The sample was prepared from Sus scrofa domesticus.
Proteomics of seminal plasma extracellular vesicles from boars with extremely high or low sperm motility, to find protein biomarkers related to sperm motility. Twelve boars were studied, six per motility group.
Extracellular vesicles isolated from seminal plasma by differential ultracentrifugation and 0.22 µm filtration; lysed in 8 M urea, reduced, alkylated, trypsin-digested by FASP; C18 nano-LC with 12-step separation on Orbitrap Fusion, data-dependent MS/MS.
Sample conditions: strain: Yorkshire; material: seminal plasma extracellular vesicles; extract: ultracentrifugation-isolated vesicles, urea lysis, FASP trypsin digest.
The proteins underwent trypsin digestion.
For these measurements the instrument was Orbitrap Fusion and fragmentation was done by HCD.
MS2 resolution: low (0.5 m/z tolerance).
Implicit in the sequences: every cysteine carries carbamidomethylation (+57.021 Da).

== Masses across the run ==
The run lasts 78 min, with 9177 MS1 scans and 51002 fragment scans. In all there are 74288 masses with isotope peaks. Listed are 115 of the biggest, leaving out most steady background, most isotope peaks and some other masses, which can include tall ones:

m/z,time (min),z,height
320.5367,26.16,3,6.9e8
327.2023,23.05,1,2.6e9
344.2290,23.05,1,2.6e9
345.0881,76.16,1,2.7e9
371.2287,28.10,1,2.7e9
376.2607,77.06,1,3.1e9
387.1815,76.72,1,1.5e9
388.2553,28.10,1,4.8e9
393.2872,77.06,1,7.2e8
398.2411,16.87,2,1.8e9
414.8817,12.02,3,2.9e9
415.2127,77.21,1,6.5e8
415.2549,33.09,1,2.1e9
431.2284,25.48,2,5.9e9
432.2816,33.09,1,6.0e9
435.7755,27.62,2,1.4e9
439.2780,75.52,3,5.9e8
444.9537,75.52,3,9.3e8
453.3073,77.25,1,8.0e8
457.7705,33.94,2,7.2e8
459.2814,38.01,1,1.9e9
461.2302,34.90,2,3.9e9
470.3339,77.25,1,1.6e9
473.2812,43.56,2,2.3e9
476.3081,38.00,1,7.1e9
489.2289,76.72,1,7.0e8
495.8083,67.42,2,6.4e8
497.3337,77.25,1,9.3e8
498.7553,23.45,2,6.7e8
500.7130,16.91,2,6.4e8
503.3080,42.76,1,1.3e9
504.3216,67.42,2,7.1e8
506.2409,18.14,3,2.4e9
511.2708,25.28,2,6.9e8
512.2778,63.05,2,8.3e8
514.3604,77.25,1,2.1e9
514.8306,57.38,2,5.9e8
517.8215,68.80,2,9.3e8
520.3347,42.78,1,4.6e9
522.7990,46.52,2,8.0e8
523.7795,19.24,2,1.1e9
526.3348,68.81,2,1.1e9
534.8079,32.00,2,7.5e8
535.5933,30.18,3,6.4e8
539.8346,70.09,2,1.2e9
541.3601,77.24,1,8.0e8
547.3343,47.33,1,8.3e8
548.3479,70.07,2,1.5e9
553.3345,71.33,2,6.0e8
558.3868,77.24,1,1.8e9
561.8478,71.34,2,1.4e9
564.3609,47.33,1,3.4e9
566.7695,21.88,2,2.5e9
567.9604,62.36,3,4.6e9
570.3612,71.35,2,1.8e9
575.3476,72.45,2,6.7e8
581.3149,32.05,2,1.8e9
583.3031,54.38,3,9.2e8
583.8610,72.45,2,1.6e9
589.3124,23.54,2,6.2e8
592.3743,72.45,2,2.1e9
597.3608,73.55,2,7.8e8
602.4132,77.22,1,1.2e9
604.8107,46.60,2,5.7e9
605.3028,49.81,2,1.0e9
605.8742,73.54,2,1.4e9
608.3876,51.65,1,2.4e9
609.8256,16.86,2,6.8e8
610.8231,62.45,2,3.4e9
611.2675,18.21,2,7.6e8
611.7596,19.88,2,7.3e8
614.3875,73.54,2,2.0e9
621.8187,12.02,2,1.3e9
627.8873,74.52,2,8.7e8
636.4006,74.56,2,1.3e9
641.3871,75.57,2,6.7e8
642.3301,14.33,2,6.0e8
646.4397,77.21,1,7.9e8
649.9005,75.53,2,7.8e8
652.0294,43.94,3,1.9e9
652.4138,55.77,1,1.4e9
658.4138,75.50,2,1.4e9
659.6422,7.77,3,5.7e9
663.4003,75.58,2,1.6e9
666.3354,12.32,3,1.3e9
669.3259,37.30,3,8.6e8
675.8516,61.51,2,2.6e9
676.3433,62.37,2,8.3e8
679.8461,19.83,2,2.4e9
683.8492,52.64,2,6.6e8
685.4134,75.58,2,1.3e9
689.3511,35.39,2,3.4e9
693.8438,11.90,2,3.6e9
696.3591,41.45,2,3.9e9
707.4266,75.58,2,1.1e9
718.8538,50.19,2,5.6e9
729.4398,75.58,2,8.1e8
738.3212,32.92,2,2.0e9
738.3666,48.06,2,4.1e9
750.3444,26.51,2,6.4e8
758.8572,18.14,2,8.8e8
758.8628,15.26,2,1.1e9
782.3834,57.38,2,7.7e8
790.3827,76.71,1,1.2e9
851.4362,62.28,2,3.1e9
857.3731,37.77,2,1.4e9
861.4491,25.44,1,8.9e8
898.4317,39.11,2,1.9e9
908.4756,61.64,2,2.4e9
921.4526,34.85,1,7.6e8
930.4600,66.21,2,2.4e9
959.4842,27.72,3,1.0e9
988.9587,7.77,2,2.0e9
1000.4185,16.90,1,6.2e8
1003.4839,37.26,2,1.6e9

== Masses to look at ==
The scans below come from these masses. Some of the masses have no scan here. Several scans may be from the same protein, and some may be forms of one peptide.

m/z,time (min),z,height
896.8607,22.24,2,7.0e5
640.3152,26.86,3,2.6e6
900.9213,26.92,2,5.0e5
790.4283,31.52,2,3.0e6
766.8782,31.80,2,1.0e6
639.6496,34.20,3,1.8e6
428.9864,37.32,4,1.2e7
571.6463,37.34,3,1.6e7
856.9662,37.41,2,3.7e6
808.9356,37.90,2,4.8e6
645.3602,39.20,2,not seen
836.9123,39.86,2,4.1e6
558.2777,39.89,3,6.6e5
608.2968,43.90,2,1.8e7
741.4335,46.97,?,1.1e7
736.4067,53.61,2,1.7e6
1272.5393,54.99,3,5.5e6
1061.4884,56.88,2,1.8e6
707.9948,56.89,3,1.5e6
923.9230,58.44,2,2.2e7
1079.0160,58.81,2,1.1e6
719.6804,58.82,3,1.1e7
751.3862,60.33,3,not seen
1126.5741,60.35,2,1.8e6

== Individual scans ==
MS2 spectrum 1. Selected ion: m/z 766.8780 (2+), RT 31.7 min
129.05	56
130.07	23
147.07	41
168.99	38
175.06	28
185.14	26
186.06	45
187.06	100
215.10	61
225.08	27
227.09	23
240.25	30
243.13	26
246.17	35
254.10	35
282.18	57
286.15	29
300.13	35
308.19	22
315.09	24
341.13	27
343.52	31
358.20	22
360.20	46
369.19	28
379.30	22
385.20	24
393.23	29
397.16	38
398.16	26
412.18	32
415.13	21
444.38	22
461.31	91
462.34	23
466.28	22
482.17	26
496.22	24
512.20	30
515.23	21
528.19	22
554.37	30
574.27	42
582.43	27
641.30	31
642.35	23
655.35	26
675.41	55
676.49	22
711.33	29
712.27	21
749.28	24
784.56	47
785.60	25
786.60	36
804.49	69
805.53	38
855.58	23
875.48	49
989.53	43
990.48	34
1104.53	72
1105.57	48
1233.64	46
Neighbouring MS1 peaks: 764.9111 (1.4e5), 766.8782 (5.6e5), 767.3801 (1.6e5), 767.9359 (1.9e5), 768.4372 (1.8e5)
Peak identities: 147.07 (y1) | 246.17 (y2) | 360.20 (y3) | 461.31 (y4) | 574.27 (y5) | 675.41 (y6) | 804.49 (y7) | 875.48 (y8) | 989.53 (y9) | 1104.53 (y10) | 1233.64 (y11) | 187.06 (b2) | 300.13 (b3) | 129.05 (y1-H2O) | 168.99 (b2-H2O) | 282.18 (b3-H2O) | 641.30 (b6-NH3) | 711.33 (b7-H2O) | 462.34 (y4 13C) | 676.49 (y6 13C) | 805.53 (y7 13C) | 990.48 (y9 13C) | 1105.57 (y10 13C)
Peptide call: EGLEDNAETITNVK, firm

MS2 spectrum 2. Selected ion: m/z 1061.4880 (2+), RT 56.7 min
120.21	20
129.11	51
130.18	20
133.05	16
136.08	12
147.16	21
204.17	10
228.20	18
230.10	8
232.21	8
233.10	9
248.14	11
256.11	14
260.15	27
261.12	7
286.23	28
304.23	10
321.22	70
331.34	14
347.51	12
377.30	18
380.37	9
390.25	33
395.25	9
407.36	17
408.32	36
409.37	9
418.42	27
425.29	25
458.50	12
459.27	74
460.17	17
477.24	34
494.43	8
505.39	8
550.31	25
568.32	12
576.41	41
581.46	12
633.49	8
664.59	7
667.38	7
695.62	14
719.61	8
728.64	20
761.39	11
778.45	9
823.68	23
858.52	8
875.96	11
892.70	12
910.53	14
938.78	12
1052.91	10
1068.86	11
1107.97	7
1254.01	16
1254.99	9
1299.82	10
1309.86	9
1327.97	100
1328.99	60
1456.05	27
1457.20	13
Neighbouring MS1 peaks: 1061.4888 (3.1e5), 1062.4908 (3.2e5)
Peak identities: 147.16 (y1) | 260.15 (y2) | 331.34 (y3) | 418.42 (y4) | 581.46 (y5) | 695.62 (y6) | 823.68 (y7) | 938.78 (y8) | 1327.97 (y11) | 664.59 (y11²⁺) | 1456.05 (y12) | 728.64 (y12²⁺) | 321.22 (b2) | 408.32 (b3) | 568.32 (b4) | 667.38 (b5) | 1299.82 (b10) | 129.11 (y1-H2O) | 719.61 (y12-H2O²⁺) | 390.25 (b3-H2O) | 550.31 (b4-H2O) | 778.45 (b6-NH3) | 380.37 (a3) | 892.70 (b7 or y15-H2O²⁺) | 1052.91 (precursor-H2O²⁺) | 120.21 (imm(F)) | 136.08 (imm(Y)) | 409.37 (b3 13C) | 1328.99 (y11 13C) | 1457.20 (y12 13C)
Peptide call: (+42.01)-MFSCVKPYEDQNYSALK, firm

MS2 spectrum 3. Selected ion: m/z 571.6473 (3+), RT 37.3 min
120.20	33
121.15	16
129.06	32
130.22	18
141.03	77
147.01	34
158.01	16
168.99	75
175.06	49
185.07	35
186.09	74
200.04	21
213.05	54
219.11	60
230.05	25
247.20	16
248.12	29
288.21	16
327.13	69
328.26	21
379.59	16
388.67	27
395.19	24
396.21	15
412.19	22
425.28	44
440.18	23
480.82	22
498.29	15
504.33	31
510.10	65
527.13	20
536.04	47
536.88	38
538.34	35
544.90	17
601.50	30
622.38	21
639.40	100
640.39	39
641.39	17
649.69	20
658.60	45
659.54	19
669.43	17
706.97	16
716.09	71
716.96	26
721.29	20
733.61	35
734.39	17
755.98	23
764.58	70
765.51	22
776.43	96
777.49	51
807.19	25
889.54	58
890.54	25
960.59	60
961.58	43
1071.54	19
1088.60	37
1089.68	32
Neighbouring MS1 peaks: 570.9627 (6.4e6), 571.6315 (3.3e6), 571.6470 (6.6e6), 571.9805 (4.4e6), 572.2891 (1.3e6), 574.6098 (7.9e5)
Peak identities: 175.06 (y1) | 288.21 (y2) | 425.28 (y3) | 538.34 (y4) | 639.40 (y5) | 776.43 (y6) | 388.67 (y6²⁺) | 889.54 (y7) | 960.59 (y8) | 480.82 (y8²⁺) | 1088.60 (y9) | 544.90 (y9²⁺) | 601.50 (y10²⁺) | 658.60 (y11²⁺) | 716.09 (y12²⁺) | 764.58 (y13²⁺) | 510.10 (y13³⁺) | 186.09 (b2) | 622.38 (y5-NH3) | 706.97 (y12-H2O²⁺) | 158.01 (a2 or y1-NH3) | 640.39 (y5 13C) | 777.49 (y6 13C) | 890.54 (y7 13C) | 961.58 (y8 13C) | 1089.68 (y9 13C)
Peptide call: ANPDNLQALHTLHLR, firm

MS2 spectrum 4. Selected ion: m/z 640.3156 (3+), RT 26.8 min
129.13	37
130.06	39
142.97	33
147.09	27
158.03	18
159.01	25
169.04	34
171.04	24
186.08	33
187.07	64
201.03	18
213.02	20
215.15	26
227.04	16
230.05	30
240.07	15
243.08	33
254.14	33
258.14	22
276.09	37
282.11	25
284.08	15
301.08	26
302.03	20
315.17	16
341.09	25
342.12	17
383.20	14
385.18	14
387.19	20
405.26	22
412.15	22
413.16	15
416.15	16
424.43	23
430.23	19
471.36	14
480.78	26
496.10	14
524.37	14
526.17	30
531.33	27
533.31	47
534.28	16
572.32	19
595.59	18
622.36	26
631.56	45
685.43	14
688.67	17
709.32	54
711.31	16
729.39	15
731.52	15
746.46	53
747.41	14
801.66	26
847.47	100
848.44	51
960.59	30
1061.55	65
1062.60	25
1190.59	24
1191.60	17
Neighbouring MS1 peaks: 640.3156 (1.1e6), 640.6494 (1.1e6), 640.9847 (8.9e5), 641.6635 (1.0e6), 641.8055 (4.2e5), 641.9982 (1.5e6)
Against scan 1, this peptide measures about 386.18 Da heavier. Shared peaks include scan 1's b2 and y1. Shifted by that mass: that scan's y3 to 746.46 (y6 here), y4 to 847.47 (y7 here), y5 to 960.59 (y8 here), y6 to 1061.55 (y9 here), y7 to 1190.59 (y10 here).
Peak identities: 147.09 (y1) | 276.09 (y2) | 405.26 (y3) | 533.31 (y4) | 746.46 (y6) | 847.47 (y7) | 424.43 (y7²⁺) | 960.59 (y8) | 1061.55 (y9) | 531.33 (y9²⁺) | 1190.59 (y10) | 631.56 (y11²⁺) | 688.67 (y12²⁺) | 187.07 (b2) | 129.13 (y1-H2O) | 258.14 (y2-H2O) | 387.19 (y3-H2O) | 622.36 (y11-H2O²⁺) | 169.04 (b2-H2O) | 282.11 (b3-H2O) | 526.17 (b5-H2O) | 711.31 (b7-H2O) | 471.36 (b9-H2O²⁺) | 159.01 (a2) | 729.39 (b7 or y6-NH3) | 534.28 (y4 13C) | 747.41 (y6 13C) | 848.44 (y7 13C) | 1062.60 (y9 13C) | 1191.60 (y10 13C)
Peptide call: EGLEDNAETITNVKEEK, firm

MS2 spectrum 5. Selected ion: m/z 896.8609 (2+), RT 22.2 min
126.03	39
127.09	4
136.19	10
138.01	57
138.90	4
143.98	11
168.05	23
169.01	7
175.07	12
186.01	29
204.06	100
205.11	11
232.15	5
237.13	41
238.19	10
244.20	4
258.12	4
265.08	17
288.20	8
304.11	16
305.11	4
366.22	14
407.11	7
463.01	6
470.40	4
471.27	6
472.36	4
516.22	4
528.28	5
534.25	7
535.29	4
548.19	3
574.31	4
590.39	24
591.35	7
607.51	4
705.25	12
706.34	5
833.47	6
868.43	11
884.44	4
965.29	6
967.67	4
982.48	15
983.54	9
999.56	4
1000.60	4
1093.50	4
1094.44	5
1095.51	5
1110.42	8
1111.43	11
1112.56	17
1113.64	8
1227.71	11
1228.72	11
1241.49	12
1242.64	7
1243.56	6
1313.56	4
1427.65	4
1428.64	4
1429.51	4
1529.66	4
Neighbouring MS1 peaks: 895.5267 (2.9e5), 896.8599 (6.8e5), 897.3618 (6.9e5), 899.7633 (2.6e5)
Peak identities: 175.07 (y1) | 304.11 (y2) | 590.39 (y5) | 705.25 (y6) | 868.43 (y7) | 982.48 (y8) | 1110.42 (y9) | 1241.49 (y10) | 1427.65 (y12) | 265.08 (b2) | 366.22 (b3) | 516.22 (y4-NH3) | 965.29 (y8-NH3) | 1093.50 (y9-NH3) | 534.25 (b5-H2O) | 237.13 (a2) | 136.19 (imm(Y)) | 591.35 (y5 13C) | 706.34 (y6 13C) | 983.54 (y8 13C) | 1242.64 (y10 13C) | 1428.64 (y12 13C)
Peptide call: TYTDAMQNYN(+0.98)GNDER, good

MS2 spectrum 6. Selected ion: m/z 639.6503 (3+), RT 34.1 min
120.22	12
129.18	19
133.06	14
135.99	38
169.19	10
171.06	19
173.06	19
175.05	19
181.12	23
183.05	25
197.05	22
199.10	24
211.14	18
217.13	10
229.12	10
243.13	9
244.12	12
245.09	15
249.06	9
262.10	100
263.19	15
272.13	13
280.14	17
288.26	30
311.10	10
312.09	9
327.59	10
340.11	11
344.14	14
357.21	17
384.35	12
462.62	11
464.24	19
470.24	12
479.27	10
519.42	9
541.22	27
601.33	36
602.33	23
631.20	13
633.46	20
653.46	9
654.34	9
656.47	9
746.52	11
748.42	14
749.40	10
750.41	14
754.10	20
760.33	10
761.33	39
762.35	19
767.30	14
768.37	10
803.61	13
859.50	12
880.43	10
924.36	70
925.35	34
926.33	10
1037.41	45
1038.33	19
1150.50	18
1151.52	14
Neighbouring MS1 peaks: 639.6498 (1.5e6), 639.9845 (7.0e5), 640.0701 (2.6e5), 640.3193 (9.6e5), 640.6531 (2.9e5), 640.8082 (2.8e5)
Peak identities: 175.05 (y1) | 262.10 (y2) | 464.24 (y4) | 601.33 (y5) | 761.33 (y6) | 924.36 (y7) | 1037.41 (y8) | 519.42 (y8²⁺) | 1150.50 (y9) | 754.10 (y12²⁺) | 803.61 (y13²⁺) | 211.14 (b2) | 767.30 (b7) | 880.43 (b8) | 244.12 (y2-H2O) | 245.09 (y2-NH3) | 750.41 (b7-NH3) | 183.05 (a2) | 384.35 (y9³⁺ or b7²⁺) | 135.99 (imm(Y)) | 762.35 (y6 13C) | 925.35 (y7 13C) | 1038.33 (y8 13C) | 1151.52 (y9 13C)
Peptide call: LPTVNNQLIYCHSN(+0.98)SR, firm

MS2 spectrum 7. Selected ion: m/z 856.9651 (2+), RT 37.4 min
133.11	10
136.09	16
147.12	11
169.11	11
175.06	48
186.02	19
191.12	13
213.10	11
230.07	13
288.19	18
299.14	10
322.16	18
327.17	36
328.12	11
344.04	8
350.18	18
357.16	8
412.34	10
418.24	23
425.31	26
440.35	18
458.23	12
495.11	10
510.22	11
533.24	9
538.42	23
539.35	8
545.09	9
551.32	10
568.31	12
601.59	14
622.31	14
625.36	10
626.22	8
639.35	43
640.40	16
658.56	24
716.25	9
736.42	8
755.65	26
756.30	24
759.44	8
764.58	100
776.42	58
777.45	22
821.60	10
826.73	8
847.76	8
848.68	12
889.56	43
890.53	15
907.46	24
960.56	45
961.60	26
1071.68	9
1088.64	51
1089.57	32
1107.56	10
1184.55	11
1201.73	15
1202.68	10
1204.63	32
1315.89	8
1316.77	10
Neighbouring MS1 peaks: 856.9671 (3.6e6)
Same neutral mass as scan 3, in a different charge state and at about the same time. Recurring here: scan 3's y6, y7, y8, y9, y9²⁺, y10²⁺, y11²⁺ and y13²⁺.
Peak identities: 175.06 (y1) | 288.19 (y2) | 425.31 (y3) | 538.42 (y4) | 639.35 (y5) | 776.42 (y6) | 889.56 (y7) | 960.56 (y8) | 1088.64 (y9) | 545.09 (y9²⁺) | 1201.73 (y10) | 601.59 (y10²⁺) | 1315.89 (y11) | 658.56 (y11²⁺) | 764.58 (y13²⁺) | 821.60 (y14²⁺) | 186.02 (b2) | 625.36 (b6) | 759.44 (y6-NH3) | 169.11 (b2-NH3) | 495.11 (b5-NH3) | 539.35 (y4 13C) | 640.40 (y5 13C) | 777.45 (y6 13C) | 890.53 (y7 13C) | 961.60 (y8 13C) | 1089.57 (y9 13C) | 1202.68 (y10 13C)
Peptide call: ANPDNLQALHTLHLR, firm

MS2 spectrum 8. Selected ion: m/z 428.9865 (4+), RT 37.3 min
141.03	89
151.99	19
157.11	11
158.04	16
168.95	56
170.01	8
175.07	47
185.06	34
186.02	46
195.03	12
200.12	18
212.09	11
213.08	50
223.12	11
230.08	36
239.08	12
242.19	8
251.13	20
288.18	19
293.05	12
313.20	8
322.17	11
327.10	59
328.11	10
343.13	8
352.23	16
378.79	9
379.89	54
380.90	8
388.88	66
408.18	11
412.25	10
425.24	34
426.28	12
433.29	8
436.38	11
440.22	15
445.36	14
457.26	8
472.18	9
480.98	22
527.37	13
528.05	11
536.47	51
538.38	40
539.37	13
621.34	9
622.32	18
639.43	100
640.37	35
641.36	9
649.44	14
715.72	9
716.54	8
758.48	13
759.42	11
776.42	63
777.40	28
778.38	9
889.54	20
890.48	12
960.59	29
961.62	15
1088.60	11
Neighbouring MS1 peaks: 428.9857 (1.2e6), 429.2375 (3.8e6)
The same neutral mass as scan 7, in a different charge state and at about the same time. Shared peaks include that scan's y2, y3, y4, y5, y6, y7, y8 and y9.
Peak identities: 175.07 (y1) | 288.18 (y2) | 425.24 (y3) | 213.08 (y3²⁺) | 538.38 (y4) | 639.43 (y5) | 776.42 (y6) | 388.88 (y6²⁺) | 889.54 (y7) | 445.36 (y7²⁺) | 960.59 (y8) | 480.98 (y8²⁺) | 1088.60 (y9) | 186.02 (b2) | 157.11 (y1-H2O) | 408.18 (y3-NH3) | 621.34 (y5-H2O) | 622.32 (y5-NH3) | 436.38 (y7-H2O²⁺) | 433.29 (y11-H2O³⁺) | 158.04 (a2 or y1-NH3) | 426.28 (y3 13C) | 539.37 (y4 13C) | 640.37 (y5 13C) | 777.40 (y6 13C) | 890.48 (y7 13C) | 961.62 (y8 13C)
Peptide call: ANPDNLQALHTLHLR, firm

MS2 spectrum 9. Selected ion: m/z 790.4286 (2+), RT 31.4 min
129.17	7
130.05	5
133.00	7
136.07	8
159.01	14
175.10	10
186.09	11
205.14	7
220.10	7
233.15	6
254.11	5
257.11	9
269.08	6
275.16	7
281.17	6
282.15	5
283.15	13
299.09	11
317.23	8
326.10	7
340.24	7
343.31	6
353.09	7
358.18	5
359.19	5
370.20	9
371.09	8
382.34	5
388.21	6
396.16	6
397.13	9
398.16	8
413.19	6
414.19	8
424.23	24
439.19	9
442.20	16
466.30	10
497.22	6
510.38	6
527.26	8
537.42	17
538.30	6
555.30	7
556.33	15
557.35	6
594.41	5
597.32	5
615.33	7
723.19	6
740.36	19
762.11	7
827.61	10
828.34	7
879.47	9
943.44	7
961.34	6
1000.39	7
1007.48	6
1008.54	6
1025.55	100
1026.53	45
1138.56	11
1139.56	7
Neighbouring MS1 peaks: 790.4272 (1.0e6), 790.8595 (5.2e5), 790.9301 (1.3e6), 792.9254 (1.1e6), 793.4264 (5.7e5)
Peak identities: 275.16 (y3) | 388.21 (y4) | 556.33 (y6) | 740.36 (y8) | 827.61 (y9) | 1025.55 (y11) | 1138.56 (y12) | 186.09 (b3) | 257.11 (b4) | 442.20 (b7) | 555.30 (b8) | 129.17 (y1-H2O) | 370.20 (y4-H2O) | 1008.54 (y11-NH3) | 353.09 (b6-H2O) | 424.23 (b7-H2O) | 527.26 (a8) | 414.19 (a7 or y9²⁺) | 557.35 (y6 13C) | 1026.53 (y11 13C) | 1139.56 (y12 13C)
Peptide call: GGAAGGALPTSPSPALGAK, firm

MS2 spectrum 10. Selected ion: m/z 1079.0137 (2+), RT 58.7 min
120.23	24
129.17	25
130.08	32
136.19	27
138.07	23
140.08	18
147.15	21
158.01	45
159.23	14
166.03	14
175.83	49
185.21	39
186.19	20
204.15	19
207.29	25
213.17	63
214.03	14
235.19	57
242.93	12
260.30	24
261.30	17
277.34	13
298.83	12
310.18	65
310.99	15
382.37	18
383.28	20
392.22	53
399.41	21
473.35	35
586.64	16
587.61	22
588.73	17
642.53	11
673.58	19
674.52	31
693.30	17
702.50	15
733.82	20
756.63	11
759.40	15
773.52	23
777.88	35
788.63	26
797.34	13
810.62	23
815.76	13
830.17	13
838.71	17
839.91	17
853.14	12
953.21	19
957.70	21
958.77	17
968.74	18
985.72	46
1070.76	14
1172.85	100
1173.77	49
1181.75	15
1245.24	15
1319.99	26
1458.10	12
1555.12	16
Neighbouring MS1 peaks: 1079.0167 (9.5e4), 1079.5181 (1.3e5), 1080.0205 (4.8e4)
Peak identities: 147.15 (y1) | 310.18 (y2) | 473.35 (y3) | 673.58 (y5) | 788.63 (y6) | 1172.85 (y10) | 1319.99 (y11) | 213.17 (b2) | 838.71 (b7) | 985.72 (b8) | 129.17 (y1-H2O) | 185.21 (a2) | 810.62 (a7) | 957.70 (a8) | 586.64 (y4 or b5-H2O) | 120.23 (imm(F)) | 136.19 (imm(Y)) | 1173.77 (y10 13C)
Peptide call: VLFEDPHFPATDDSLYYK, firm

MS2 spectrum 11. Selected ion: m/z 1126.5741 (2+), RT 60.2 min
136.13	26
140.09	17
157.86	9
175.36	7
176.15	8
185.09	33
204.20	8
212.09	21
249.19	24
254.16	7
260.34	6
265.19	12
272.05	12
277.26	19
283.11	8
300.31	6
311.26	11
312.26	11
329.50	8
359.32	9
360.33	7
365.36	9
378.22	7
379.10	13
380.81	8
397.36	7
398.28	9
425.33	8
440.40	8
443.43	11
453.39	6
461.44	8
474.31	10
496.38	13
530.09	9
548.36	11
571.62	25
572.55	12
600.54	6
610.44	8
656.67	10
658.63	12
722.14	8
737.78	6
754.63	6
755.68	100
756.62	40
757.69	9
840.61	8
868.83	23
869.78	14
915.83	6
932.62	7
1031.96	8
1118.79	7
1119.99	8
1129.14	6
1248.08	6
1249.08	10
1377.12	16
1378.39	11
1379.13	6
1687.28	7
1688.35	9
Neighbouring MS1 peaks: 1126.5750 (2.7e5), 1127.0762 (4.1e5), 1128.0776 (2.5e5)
Peak identities: 260.34 (y2) | 359.32 (y3) | 474.31 (y4) | 571.62 (y5) | 658.63 (y6) | 755.68 (y7) | 868.83 (y8) | 1031.96 (y9) | 1118.79 (y10) | 1248.08 (y11) | 1377.12 (y12) | 1687.28 (y15) | 277.26 (b2) | 378.22 (b3) | 737.78 (y7-H2O) | 461.44 (b4-H2O) | 548.36 (b5-H2O) | 249.19 (a2) | 136.13 (imm(Y)) | 572.55 (y5 13C) | 756.62 (y7 13C) | 869.78 (y8 13C) | 1688.35 (y15 13C)
Peptide call: LYTTSPNVEESYLPSPDVLK, firm

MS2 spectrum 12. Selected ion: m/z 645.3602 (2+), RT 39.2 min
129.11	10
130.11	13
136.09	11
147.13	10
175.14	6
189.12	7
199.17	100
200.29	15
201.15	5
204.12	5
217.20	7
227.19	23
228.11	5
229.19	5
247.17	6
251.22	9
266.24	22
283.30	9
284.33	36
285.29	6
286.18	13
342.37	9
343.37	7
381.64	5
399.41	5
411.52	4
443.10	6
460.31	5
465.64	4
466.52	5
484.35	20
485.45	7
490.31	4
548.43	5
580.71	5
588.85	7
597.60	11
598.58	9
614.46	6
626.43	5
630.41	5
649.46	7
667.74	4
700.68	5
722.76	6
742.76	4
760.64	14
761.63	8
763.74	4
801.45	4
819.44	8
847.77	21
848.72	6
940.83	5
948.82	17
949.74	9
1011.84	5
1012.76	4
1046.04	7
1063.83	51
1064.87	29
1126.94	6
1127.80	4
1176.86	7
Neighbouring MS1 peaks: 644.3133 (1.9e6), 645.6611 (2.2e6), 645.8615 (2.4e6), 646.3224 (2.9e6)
Peak identities: 147.13 (y1) | 284.33 (y2) | 484.35 (y4) | 597.60 (y5) | 760.64 (y6) | 847.77 (y7) | 948.82 (y8) | 1063.83 (y9) | 1176.86 (y10) | 227.19 (b2) | 342.37 (b3) | 129.11 (y1-H2O) | 130.11 (y1-NH3) | 266.24 (y2-H2O) | 199.17 (a2) | 136.09 (imm(Y)) | 485.45 (y4 13C) | 761.63 (y6 13C) | 848.72 (y7 13C) | 949.74 (y8 13C) | 1064.87 (y9 13C)
Peptide call: LLN(+0.98)TSYLSIHK, firm

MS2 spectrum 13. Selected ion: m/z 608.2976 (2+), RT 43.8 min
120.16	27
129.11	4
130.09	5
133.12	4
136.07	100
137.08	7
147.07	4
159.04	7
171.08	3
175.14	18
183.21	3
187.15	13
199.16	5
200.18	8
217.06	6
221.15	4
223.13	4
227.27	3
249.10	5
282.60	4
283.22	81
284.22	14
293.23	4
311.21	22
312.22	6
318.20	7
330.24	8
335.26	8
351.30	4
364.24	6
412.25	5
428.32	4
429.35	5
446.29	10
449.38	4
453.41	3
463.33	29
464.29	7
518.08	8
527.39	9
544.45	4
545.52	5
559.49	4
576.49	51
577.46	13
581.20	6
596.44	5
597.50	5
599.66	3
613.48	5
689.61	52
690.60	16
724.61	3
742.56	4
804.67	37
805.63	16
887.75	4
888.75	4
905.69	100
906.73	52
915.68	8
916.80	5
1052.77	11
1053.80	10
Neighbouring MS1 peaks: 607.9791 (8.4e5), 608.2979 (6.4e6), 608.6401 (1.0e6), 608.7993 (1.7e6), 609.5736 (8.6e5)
Peak identities: 175.14 (y1) | 335.26 (y2) | 463.33 (y3) | 576.49 (y4) | 689.61 (y5) | 804.67 (y6) | 905.69 (y7) | 453.41 (y7²⁺) | 1052.77 (y8) | 311.21 (b2) | 412.25 (b3) | 527.39 (b4) | 318.20 (y2-NH3) | 446.29 (y3-NH3) | 559.49 (y4-NH3) | 887.75 (y7-H2O) | 518.08 (y8-H2O²⁺) | 293.23 (b2-H2O) | 283.22 (a2) | 120.16 (imm(F)) | 464.29 (y3 13C) | 577.46 (y4 13C) | 690.60 (y5 13C) | 805.63 (y6 13C) | 906.73 (y7 13C)
Peptide call: YFTDIIQCR, firm

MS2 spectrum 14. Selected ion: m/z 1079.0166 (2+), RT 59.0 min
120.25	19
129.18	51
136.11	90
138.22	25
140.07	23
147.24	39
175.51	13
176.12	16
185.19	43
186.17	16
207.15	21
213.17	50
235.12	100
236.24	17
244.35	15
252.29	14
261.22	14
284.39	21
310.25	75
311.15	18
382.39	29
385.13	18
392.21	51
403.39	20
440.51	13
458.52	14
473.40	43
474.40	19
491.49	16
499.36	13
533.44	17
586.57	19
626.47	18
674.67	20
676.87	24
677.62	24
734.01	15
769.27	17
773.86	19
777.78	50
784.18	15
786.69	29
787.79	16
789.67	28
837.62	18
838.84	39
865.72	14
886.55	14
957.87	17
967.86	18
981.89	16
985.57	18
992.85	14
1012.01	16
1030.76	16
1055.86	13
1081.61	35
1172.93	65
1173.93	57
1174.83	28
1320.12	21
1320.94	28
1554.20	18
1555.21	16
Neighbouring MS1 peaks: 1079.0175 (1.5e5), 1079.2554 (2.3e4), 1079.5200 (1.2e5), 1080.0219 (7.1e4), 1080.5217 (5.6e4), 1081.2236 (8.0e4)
The same precursor as scan 10 and at about the same time. Recurring here: scan 10's b2, b8, y1, y2, y3 and y10.
Peak identities: 147.24 (y1) | 310.25 (y2) | 473.40 (y3) | 586.57 (y4) | 1172.93 (y10) | 777.78 (y13²⁺) | 213.17 (b2) | 985.57 (b8) | 786.69 (b14²⁺) | 129.18 (y1-H2O) | 886.55 (y7-NH3) | 185.19 (a2) | 120.25 (imm(F)) | 136.11 (imm(Y)) | 1173.93 (y10 13C)
Peptide call: VLFEDPHFPATDDSLYYK, good

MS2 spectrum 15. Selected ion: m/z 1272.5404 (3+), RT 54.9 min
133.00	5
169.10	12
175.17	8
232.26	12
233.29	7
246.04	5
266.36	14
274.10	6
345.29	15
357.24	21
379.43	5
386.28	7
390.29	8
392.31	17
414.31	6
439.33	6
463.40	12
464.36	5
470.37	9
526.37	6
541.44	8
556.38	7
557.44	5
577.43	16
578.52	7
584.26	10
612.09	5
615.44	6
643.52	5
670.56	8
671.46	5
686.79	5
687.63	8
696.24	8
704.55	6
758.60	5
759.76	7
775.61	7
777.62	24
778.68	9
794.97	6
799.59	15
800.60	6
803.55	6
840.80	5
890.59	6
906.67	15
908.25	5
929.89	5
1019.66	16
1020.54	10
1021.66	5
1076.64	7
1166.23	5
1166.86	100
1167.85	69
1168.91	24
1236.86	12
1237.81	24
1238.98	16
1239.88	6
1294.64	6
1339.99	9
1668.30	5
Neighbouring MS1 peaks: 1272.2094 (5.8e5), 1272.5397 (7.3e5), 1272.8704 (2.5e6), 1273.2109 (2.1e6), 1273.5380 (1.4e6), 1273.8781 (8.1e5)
Peak identities: nothing assigned
Peptide call: no confident match

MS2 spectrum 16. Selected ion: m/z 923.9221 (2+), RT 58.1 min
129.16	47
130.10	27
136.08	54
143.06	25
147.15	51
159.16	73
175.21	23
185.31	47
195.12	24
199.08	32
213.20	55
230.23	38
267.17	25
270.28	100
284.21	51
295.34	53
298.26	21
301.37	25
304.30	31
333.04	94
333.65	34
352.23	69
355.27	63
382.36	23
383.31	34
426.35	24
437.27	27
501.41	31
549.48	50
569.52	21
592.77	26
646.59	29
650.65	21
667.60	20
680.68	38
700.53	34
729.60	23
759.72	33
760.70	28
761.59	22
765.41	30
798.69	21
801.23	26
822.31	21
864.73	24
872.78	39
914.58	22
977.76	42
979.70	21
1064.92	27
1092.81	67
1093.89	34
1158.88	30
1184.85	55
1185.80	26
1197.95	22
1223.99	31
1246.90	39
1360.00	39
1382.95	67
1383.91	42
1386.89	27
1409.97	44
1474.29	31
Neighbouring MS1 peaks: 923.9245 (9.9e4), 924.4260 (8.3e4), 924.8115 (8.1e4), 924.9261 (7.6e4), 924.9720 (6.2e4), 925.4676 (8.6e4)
Peak identities: 175.21 (y1) | 304.30 (y2) | 646.59 (y5) | 759.72 (y6) | 977.76 (y8) | 1092.81 (y9) | 1223.99 (y10) | 1386.89 (y11) | 230.23 (b2) | 864.73 (y15-H2O²⁺) | 213.20 (b2-NH3) | 136.08 (imm(Y)) | 1093.89 (y9 13C)
Peptide call: TQSGSYMN(+0.98)SMLTQIER, firm

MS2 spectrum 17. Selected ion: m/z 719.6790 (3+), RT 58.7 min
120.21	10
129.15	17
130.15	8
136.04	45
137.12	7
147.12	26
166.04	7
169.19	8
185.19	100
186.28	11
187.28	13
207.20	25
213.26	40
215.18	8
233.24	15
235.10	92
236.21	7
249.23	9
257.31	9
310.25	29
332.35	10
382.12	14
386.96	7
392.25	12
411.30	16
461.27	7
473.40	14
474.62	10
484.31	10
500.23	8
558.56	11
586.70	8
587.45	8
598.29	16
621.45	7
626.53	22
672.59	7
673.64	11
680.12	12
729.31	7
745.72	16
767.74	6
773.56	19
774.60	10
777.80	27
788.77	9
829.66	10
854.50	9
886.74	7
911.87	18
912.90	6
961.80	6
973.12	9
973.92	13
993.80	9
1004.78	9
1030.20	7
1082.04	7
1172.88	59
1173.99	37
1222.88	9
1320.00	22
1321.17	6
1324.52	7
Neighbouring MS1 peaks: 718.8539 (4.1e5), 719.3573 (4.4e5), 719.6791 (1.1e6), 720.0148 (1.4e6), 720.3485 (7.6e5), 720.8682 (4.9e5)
The same neutral mass as scan 10, in a different charge state and at about the same time. Recurring here: scan 10's b2, y1, y2, y3, y5 and y10.
Peak identities: 147.12 (y1) | 310.25 (y2) | 473.40 (y3) | 673.64 (y5) | 1004.78 (y8) | 1172.88 (y10) | 729.31 (y12²⁺) | 973.12 (y16²⁺) | 213.26 (b2) | 129.15 (y1-H2O) | 185.19 (a2) | 332.35 (a3) | 586.70 (y10²⁺ or y4) | 777.80 (y13²⁺ or b14-H2O²⁺) | 120.21 (imm(F)) | 136.04 (imm(Y)) | 1173.99 (y10 13C)
Peptide call: VLFEDPHFPATDDSLYYK, firm

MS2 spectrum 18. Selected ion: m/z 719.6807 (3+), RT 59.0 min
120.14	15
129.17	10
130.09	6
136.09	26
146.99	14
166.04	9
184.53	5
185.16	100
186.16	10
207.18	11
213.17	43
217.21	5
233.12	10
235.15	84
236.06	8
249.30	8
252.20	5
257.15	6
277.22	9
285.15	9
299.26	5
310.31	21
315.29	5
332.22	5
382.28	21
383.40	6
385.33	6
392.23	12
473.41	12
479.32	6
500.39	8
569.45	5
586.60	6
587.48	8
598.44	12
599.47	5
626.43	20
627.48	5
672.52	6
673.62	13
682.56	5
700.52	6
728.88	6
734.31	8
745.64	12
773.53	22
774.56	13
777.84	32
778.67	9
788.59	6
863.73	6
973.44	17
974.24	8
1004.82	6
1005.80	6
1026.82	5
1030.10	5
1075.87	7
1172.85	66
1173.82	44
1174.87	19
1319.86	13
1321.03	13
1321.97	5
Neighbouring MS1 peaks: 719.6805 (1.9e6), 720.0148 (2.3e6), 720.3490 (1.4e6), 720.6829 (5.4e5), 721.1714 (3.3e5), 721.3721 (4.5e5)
The same neutral mass as scan 14, at another charge and at about the same time. Shared peaks include that scan's b2, y2, y3, y10 and y13²⁺.
Peak identities: 310.31 (y2) | 473.41 (y3) | 673.62 (y5) | 788.59 (y6) | 1172.85 (y10) | 1319.86 (y11) | 728.88 (y12²⁺) | 777.84 (y13²⁺) | 213.17 (b2) | 129.17 (y1-H2O) | 569.45 (y4-NH3) | 185.16 (a2) | 120.14 (imm(F)) | 136.09 (imm(Y)) | 1173.82 (y10 13C) | 1321.03 (y11 13C)
Peptide call: VLFEDPHFPATDDSLYYK, firm

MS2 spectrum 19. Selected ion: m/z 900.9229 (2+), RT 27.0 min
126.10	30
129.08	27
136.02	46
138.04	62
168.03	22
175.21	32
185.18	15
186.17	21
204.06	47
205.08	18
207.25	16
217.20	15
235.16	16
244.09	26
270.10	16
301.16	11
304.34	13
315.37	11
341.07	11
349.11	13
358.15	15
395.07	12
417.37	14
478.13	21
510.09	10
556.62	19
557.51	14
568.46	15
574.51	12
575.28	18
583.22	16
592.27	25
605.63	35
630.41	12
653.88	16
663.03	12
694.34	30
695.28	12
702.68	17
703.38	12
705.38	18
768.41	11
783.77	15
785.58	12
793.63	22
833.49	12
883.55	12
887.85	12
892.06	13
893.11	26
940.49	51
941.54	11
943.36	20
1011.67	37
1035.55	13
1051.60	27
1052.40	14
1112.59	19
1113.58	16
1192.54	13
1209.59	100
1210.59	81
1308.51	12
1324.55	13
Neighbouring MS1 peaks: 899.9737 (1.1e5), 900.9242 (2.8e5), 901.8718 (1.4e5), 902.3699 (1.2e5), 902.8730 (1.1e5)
Peak identities: 175.21 (y1) | 417.37 (y3) | 694.34 (y5) | 940.49 (y7) | 1112.59 (y9) | 1209.59 (y10) | 605.63 (y10²⁺) | 235.16 (b2) | 349.11 (b3) | 478.13 (b4) | 592.27 (b5) | 217.20 (b2-H2O) | 575.28 (b5-NH3) | 207.25 (a2) | 892.06 (precursor-H2O²⁺) | 695.28 (y5 13C) | 941.54 (y7 13C) | 1113.58 (y9 13C) | 1210.59 (y10 13C)
Peptide call: YANENPGDFVNYNKR, firm

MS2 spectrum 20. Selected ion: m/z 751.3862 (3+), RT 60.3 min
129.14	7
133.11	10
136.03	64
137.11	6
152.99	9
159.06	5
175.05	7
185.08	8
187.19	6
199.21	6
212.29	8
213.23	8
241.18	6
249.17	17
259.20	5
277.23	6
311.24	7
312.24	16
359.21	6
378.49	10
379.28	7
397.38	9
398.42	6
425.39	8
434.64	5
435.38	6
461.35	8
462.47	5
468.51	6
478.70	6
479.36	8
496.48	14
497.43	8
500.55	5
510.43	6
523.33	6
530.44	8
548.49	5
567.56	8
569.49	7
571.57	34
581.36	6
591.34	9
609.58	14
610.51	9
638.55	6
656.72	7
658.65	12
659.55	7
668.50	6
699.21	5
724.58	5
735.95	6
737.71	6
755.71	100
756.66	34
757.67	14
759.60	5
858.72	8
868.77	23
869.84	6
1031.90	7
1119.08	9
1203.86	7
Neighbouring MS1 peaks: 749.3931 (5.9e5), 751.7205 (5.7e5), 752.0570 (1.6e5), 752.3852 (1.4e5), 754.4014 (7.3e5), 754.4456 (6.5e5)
The same neutral mass as scan 11, in a different charge state and at about the same time. The peaks in common include that scan's b3, y5, y6, y7, y8 and y9.
Peak identities: 571.57 (y5) | 658.65 (y6) | 755.71 (y7) | 868.77 (y8) | 1031.90 (y9) | 378.49 (b3) | 479.36 (b4) | 737.71 (y7-H2O) | 548.49 (b5-H2O) | 759.60 (b7-H2O) | 858.72 (b8-H2O) | 1203.86 (b11-H2O) | 756.66 (y7 13C) | 869.84 (y8 13C)
Peptide call: LYTTSPNVEESYLPSPDVLK, firm

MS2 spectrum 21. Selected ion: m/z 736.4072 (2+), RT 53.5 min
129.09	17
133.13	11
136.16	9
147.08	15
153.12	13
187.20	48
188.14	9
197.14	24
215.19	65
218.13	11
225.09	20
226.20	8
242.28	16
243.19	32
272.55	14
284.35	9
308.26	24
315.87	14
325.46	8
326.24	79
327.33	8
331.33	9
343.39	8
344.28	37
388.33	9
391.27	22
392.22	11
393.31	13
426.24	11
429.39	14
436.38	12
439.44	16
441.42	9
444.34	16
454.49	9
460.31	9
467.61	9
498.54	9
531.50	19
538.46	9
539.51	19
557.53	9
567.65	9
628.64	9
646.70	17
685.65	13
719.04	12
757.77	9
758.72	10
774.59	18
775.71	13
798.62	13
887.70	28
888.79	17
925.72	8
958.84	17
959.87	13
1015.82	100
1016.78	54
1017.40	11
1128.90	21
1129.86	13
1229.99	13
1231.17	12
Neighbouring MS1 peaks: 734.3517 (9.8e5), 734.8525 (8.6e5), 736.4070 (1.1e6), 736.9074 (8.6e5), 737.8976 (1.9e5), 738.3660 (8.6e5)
Peak identities: 147.08 (y1) | 218.13 (y2) | 331.33 (y3) | 460.31 (y4) | 531.50 (y5) | 646.70 (y6) | 774.59 (y7) | 887.70 (y8) | 958.84 (y9) | 1015.82 (y10) | 1128.90 (y11) | 1229.99 (y12) | 243.19 (b2) | 344.28 (b3) | 326.24 (b3-H2O) | 439.44 (b4-H2O) | 215.19 (a2) | 429.39 (a4) | 557.53 (a6) | 888.79 (y8 13C) | 959.87 (y9 13C) | 1016.78 (y10 13C) | 1129.86 (y11 13C) | 1231.17 (y12 13C)
Peptide call: ELTIGALQDAEIAK, firm

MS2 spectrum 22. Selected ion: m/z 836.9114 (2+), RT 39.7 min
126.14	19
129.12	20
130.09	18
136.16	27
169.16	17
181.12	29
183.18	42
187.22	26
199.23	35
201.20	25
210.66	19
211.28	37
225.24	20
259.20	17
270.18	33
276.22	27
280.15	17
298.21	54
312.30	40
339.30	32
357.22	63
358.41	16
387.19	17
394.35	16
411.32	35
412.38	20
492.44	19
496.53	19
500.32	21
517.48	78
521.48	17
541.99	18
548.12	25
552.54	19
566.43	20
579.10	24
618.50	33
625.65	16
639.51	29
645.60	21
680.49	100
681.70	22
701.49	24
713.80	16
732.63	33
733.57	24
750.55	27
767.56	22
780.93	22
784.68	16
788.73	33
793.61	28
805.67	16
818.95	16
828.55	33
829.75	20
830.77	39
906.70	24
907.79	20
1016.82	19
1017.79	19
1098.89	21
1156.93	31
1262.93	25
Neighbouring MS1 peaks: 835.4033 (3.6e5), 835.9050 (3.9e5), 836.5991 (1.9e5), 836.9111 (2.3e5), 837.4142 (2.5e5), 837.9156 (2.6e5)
Against scan 6, the neutral mass is about 244.12 Da lighter. Shared peaks include scan 6's b2 and b7. Shifted by that mass: that scan's y5 to 357.22 (y3 here), y6 to 517.48 (y4 here), y7 to 680.49 (y5 here), y8 to 793.61 (y6 here), y9 to 906.70 (y7 here).
Peak identities: 357.22 (y3) | 517.48 (y4) | 680.49 (y5) | 793.61 (y6) | 906.70 (y7) | 1262.93 (y10) | 211.28 (b2) | 312.30 (b3) | 411.32 (b4) | 639.51 (b6) | 767.56 (b7) | 1156.93 (b10) | 500.32 (y4-NH3) | 750.55 (b7-NH3) | 183.18 (a2) | 136.16 (imm(Y)) | 358.41 (y3 13C)
Peptide call: LPTVNNQLIYCHSN, firm

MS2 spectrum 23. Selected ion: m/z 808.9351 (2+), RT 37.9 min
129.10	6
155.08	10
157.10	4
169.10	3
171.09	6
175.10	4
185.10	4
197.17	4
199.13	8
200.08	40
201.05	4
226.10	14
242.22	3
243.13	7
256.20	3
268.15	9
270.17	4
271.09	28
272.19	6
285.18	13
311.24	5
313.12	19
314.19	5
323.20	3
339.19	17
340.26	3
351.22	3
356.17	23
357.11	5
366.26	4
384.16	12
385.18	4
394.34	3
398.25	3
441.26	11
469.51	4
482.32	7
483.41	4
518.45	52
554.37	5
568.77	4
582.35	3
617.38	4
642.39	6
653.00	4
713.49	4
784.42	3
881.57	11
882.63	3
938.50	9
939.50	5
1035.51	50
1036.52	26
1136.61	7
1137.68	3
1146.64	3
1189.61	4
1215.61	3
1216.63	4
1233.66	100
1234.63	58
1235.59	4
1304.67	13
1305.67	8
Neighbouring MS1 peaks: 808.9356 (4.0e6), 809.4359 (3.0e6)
Peak identities: 175.10 (y1) | 272.19 (y2) | 482.32 (y4) | 642.39 (y5) | 713.49 (y6) | 784.42 (y7) | 881.57 (y8) | 441.26 (y8²⁺) | 938.50 (y9) | 1035.51 (y10) | 518.45 (y10²⁺) | 1136.61 (y11) | 568.77 (y11²⁺) | 1233.66 (y12) | 617.38 (y12²⁺) | 1304.67 (y13) | 653.00 (y13²⁺) | 129.10 (b2) | 200.08 (b3) | 313.12 (b4) | 384.16 (b5) | 582.35 (b7) | 157.10 (y1-H2O) | 1216.63 (y12-NH3) | 366.26 (b5-H2O) | 285.18 (a4) | 356.17 (a5) | 554.37 (a7) | 882.63 (y8 13C) | 939.50 (y9 13C) | 1036.52 (y10 13C) | 1137.68 (y11 13C) | 1234.63 (y12 13C) | 1305.67 (y13 13C)
Peptide call: GAALAPTPGPAACPLPR, firm

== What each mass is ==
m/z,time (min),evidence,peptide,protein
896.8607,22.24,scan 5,TYTDAMQNYN(+0.98)GNDER,TSPAN7
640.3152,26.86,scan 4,EGLEDNAETITNVKEEK,SLCO1A2
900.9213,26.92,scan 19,YANENPGDFVNYNKR,PLCL2
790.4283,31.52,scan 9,GGAAGGALPTSPSPALGAK,PLCL2
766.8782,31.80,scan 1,EGLEDNAETITNVK,SLCO1A2
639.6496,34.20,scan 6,LPTVNNQLIYCHSN(+0.98)SR,CAPN5
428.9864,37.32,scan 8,ANPDNLQALHTLHLR,a variant or close relative of CAPN5
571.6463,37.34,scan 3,ANPDNLQALHTLHLR,a variant or close relative of CAPN5
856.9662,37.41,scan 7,ANPDNLQALHTLHLR,a variant or close relative of CAPN5
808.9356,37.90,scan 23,GAALAPTPGPAACPLPR,PLCL2
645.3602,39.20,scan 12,LLN(+0.98)TSYLSIHK,CAPN5
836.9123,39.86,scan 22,LPTVNNQLIYCHSN,CAPN5
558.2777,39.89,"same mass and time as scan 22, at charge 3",LPTVNNQLIYCHSN,CAPN5
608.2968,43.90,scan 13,YFTDIIQCR,CAPN5
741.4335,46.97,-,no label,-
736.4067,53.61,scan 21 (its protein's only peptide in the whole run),ELTIGALQDAEIAK,S100A6 (rests on one peptide)
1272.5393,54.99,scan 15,no label,-
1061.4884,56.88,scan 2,(+42.01)-MFSCVKPYEDQNYSALK,CAPN5
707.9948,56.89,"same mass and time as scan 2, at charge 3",(+42.01)-MFSCVKPYEDQNYSALK,CAPN5
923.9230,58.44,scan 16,TQSGSYMN(+0.98)SMLTQIER,SLCO1A2
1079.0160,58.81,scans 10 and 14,VLFEDPHFPATDDSLYYK,CAPN5
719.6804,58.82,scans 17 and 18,VLFEDPHFPATDDSLYYK,CAPN5
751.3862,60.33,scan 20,LYTTSPNVEESYLPSPDVLK,PLCL2
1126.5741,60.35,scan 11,LYTTSPNVEESYLPSPDVLK,PLCL2

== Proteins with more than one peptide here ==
- Scans 1, 4 and 16: 3 peptides of Solute carrier organic anion transporter family member (SLCO1A2, A0A8D0M8B5). These scans cover residues 34-49 and 273-289 of its 667 residues.
- Scans 2, 3, 6, 7, 8, 10, 12, 13, 14, 17, 18 and 22: 7 peptides of Calpain-5 (CAPN5, A0A8D1G913) or of its close relatives.
- Scans 9, 11, 19, 20 and 23: 4 peptides of Phosphoinositide phospholipase C (PLCL2, A0A8D0UWI2). These scans cover residues 7-25, 79-95, 544-563 and 657-671 of its 1128 residues.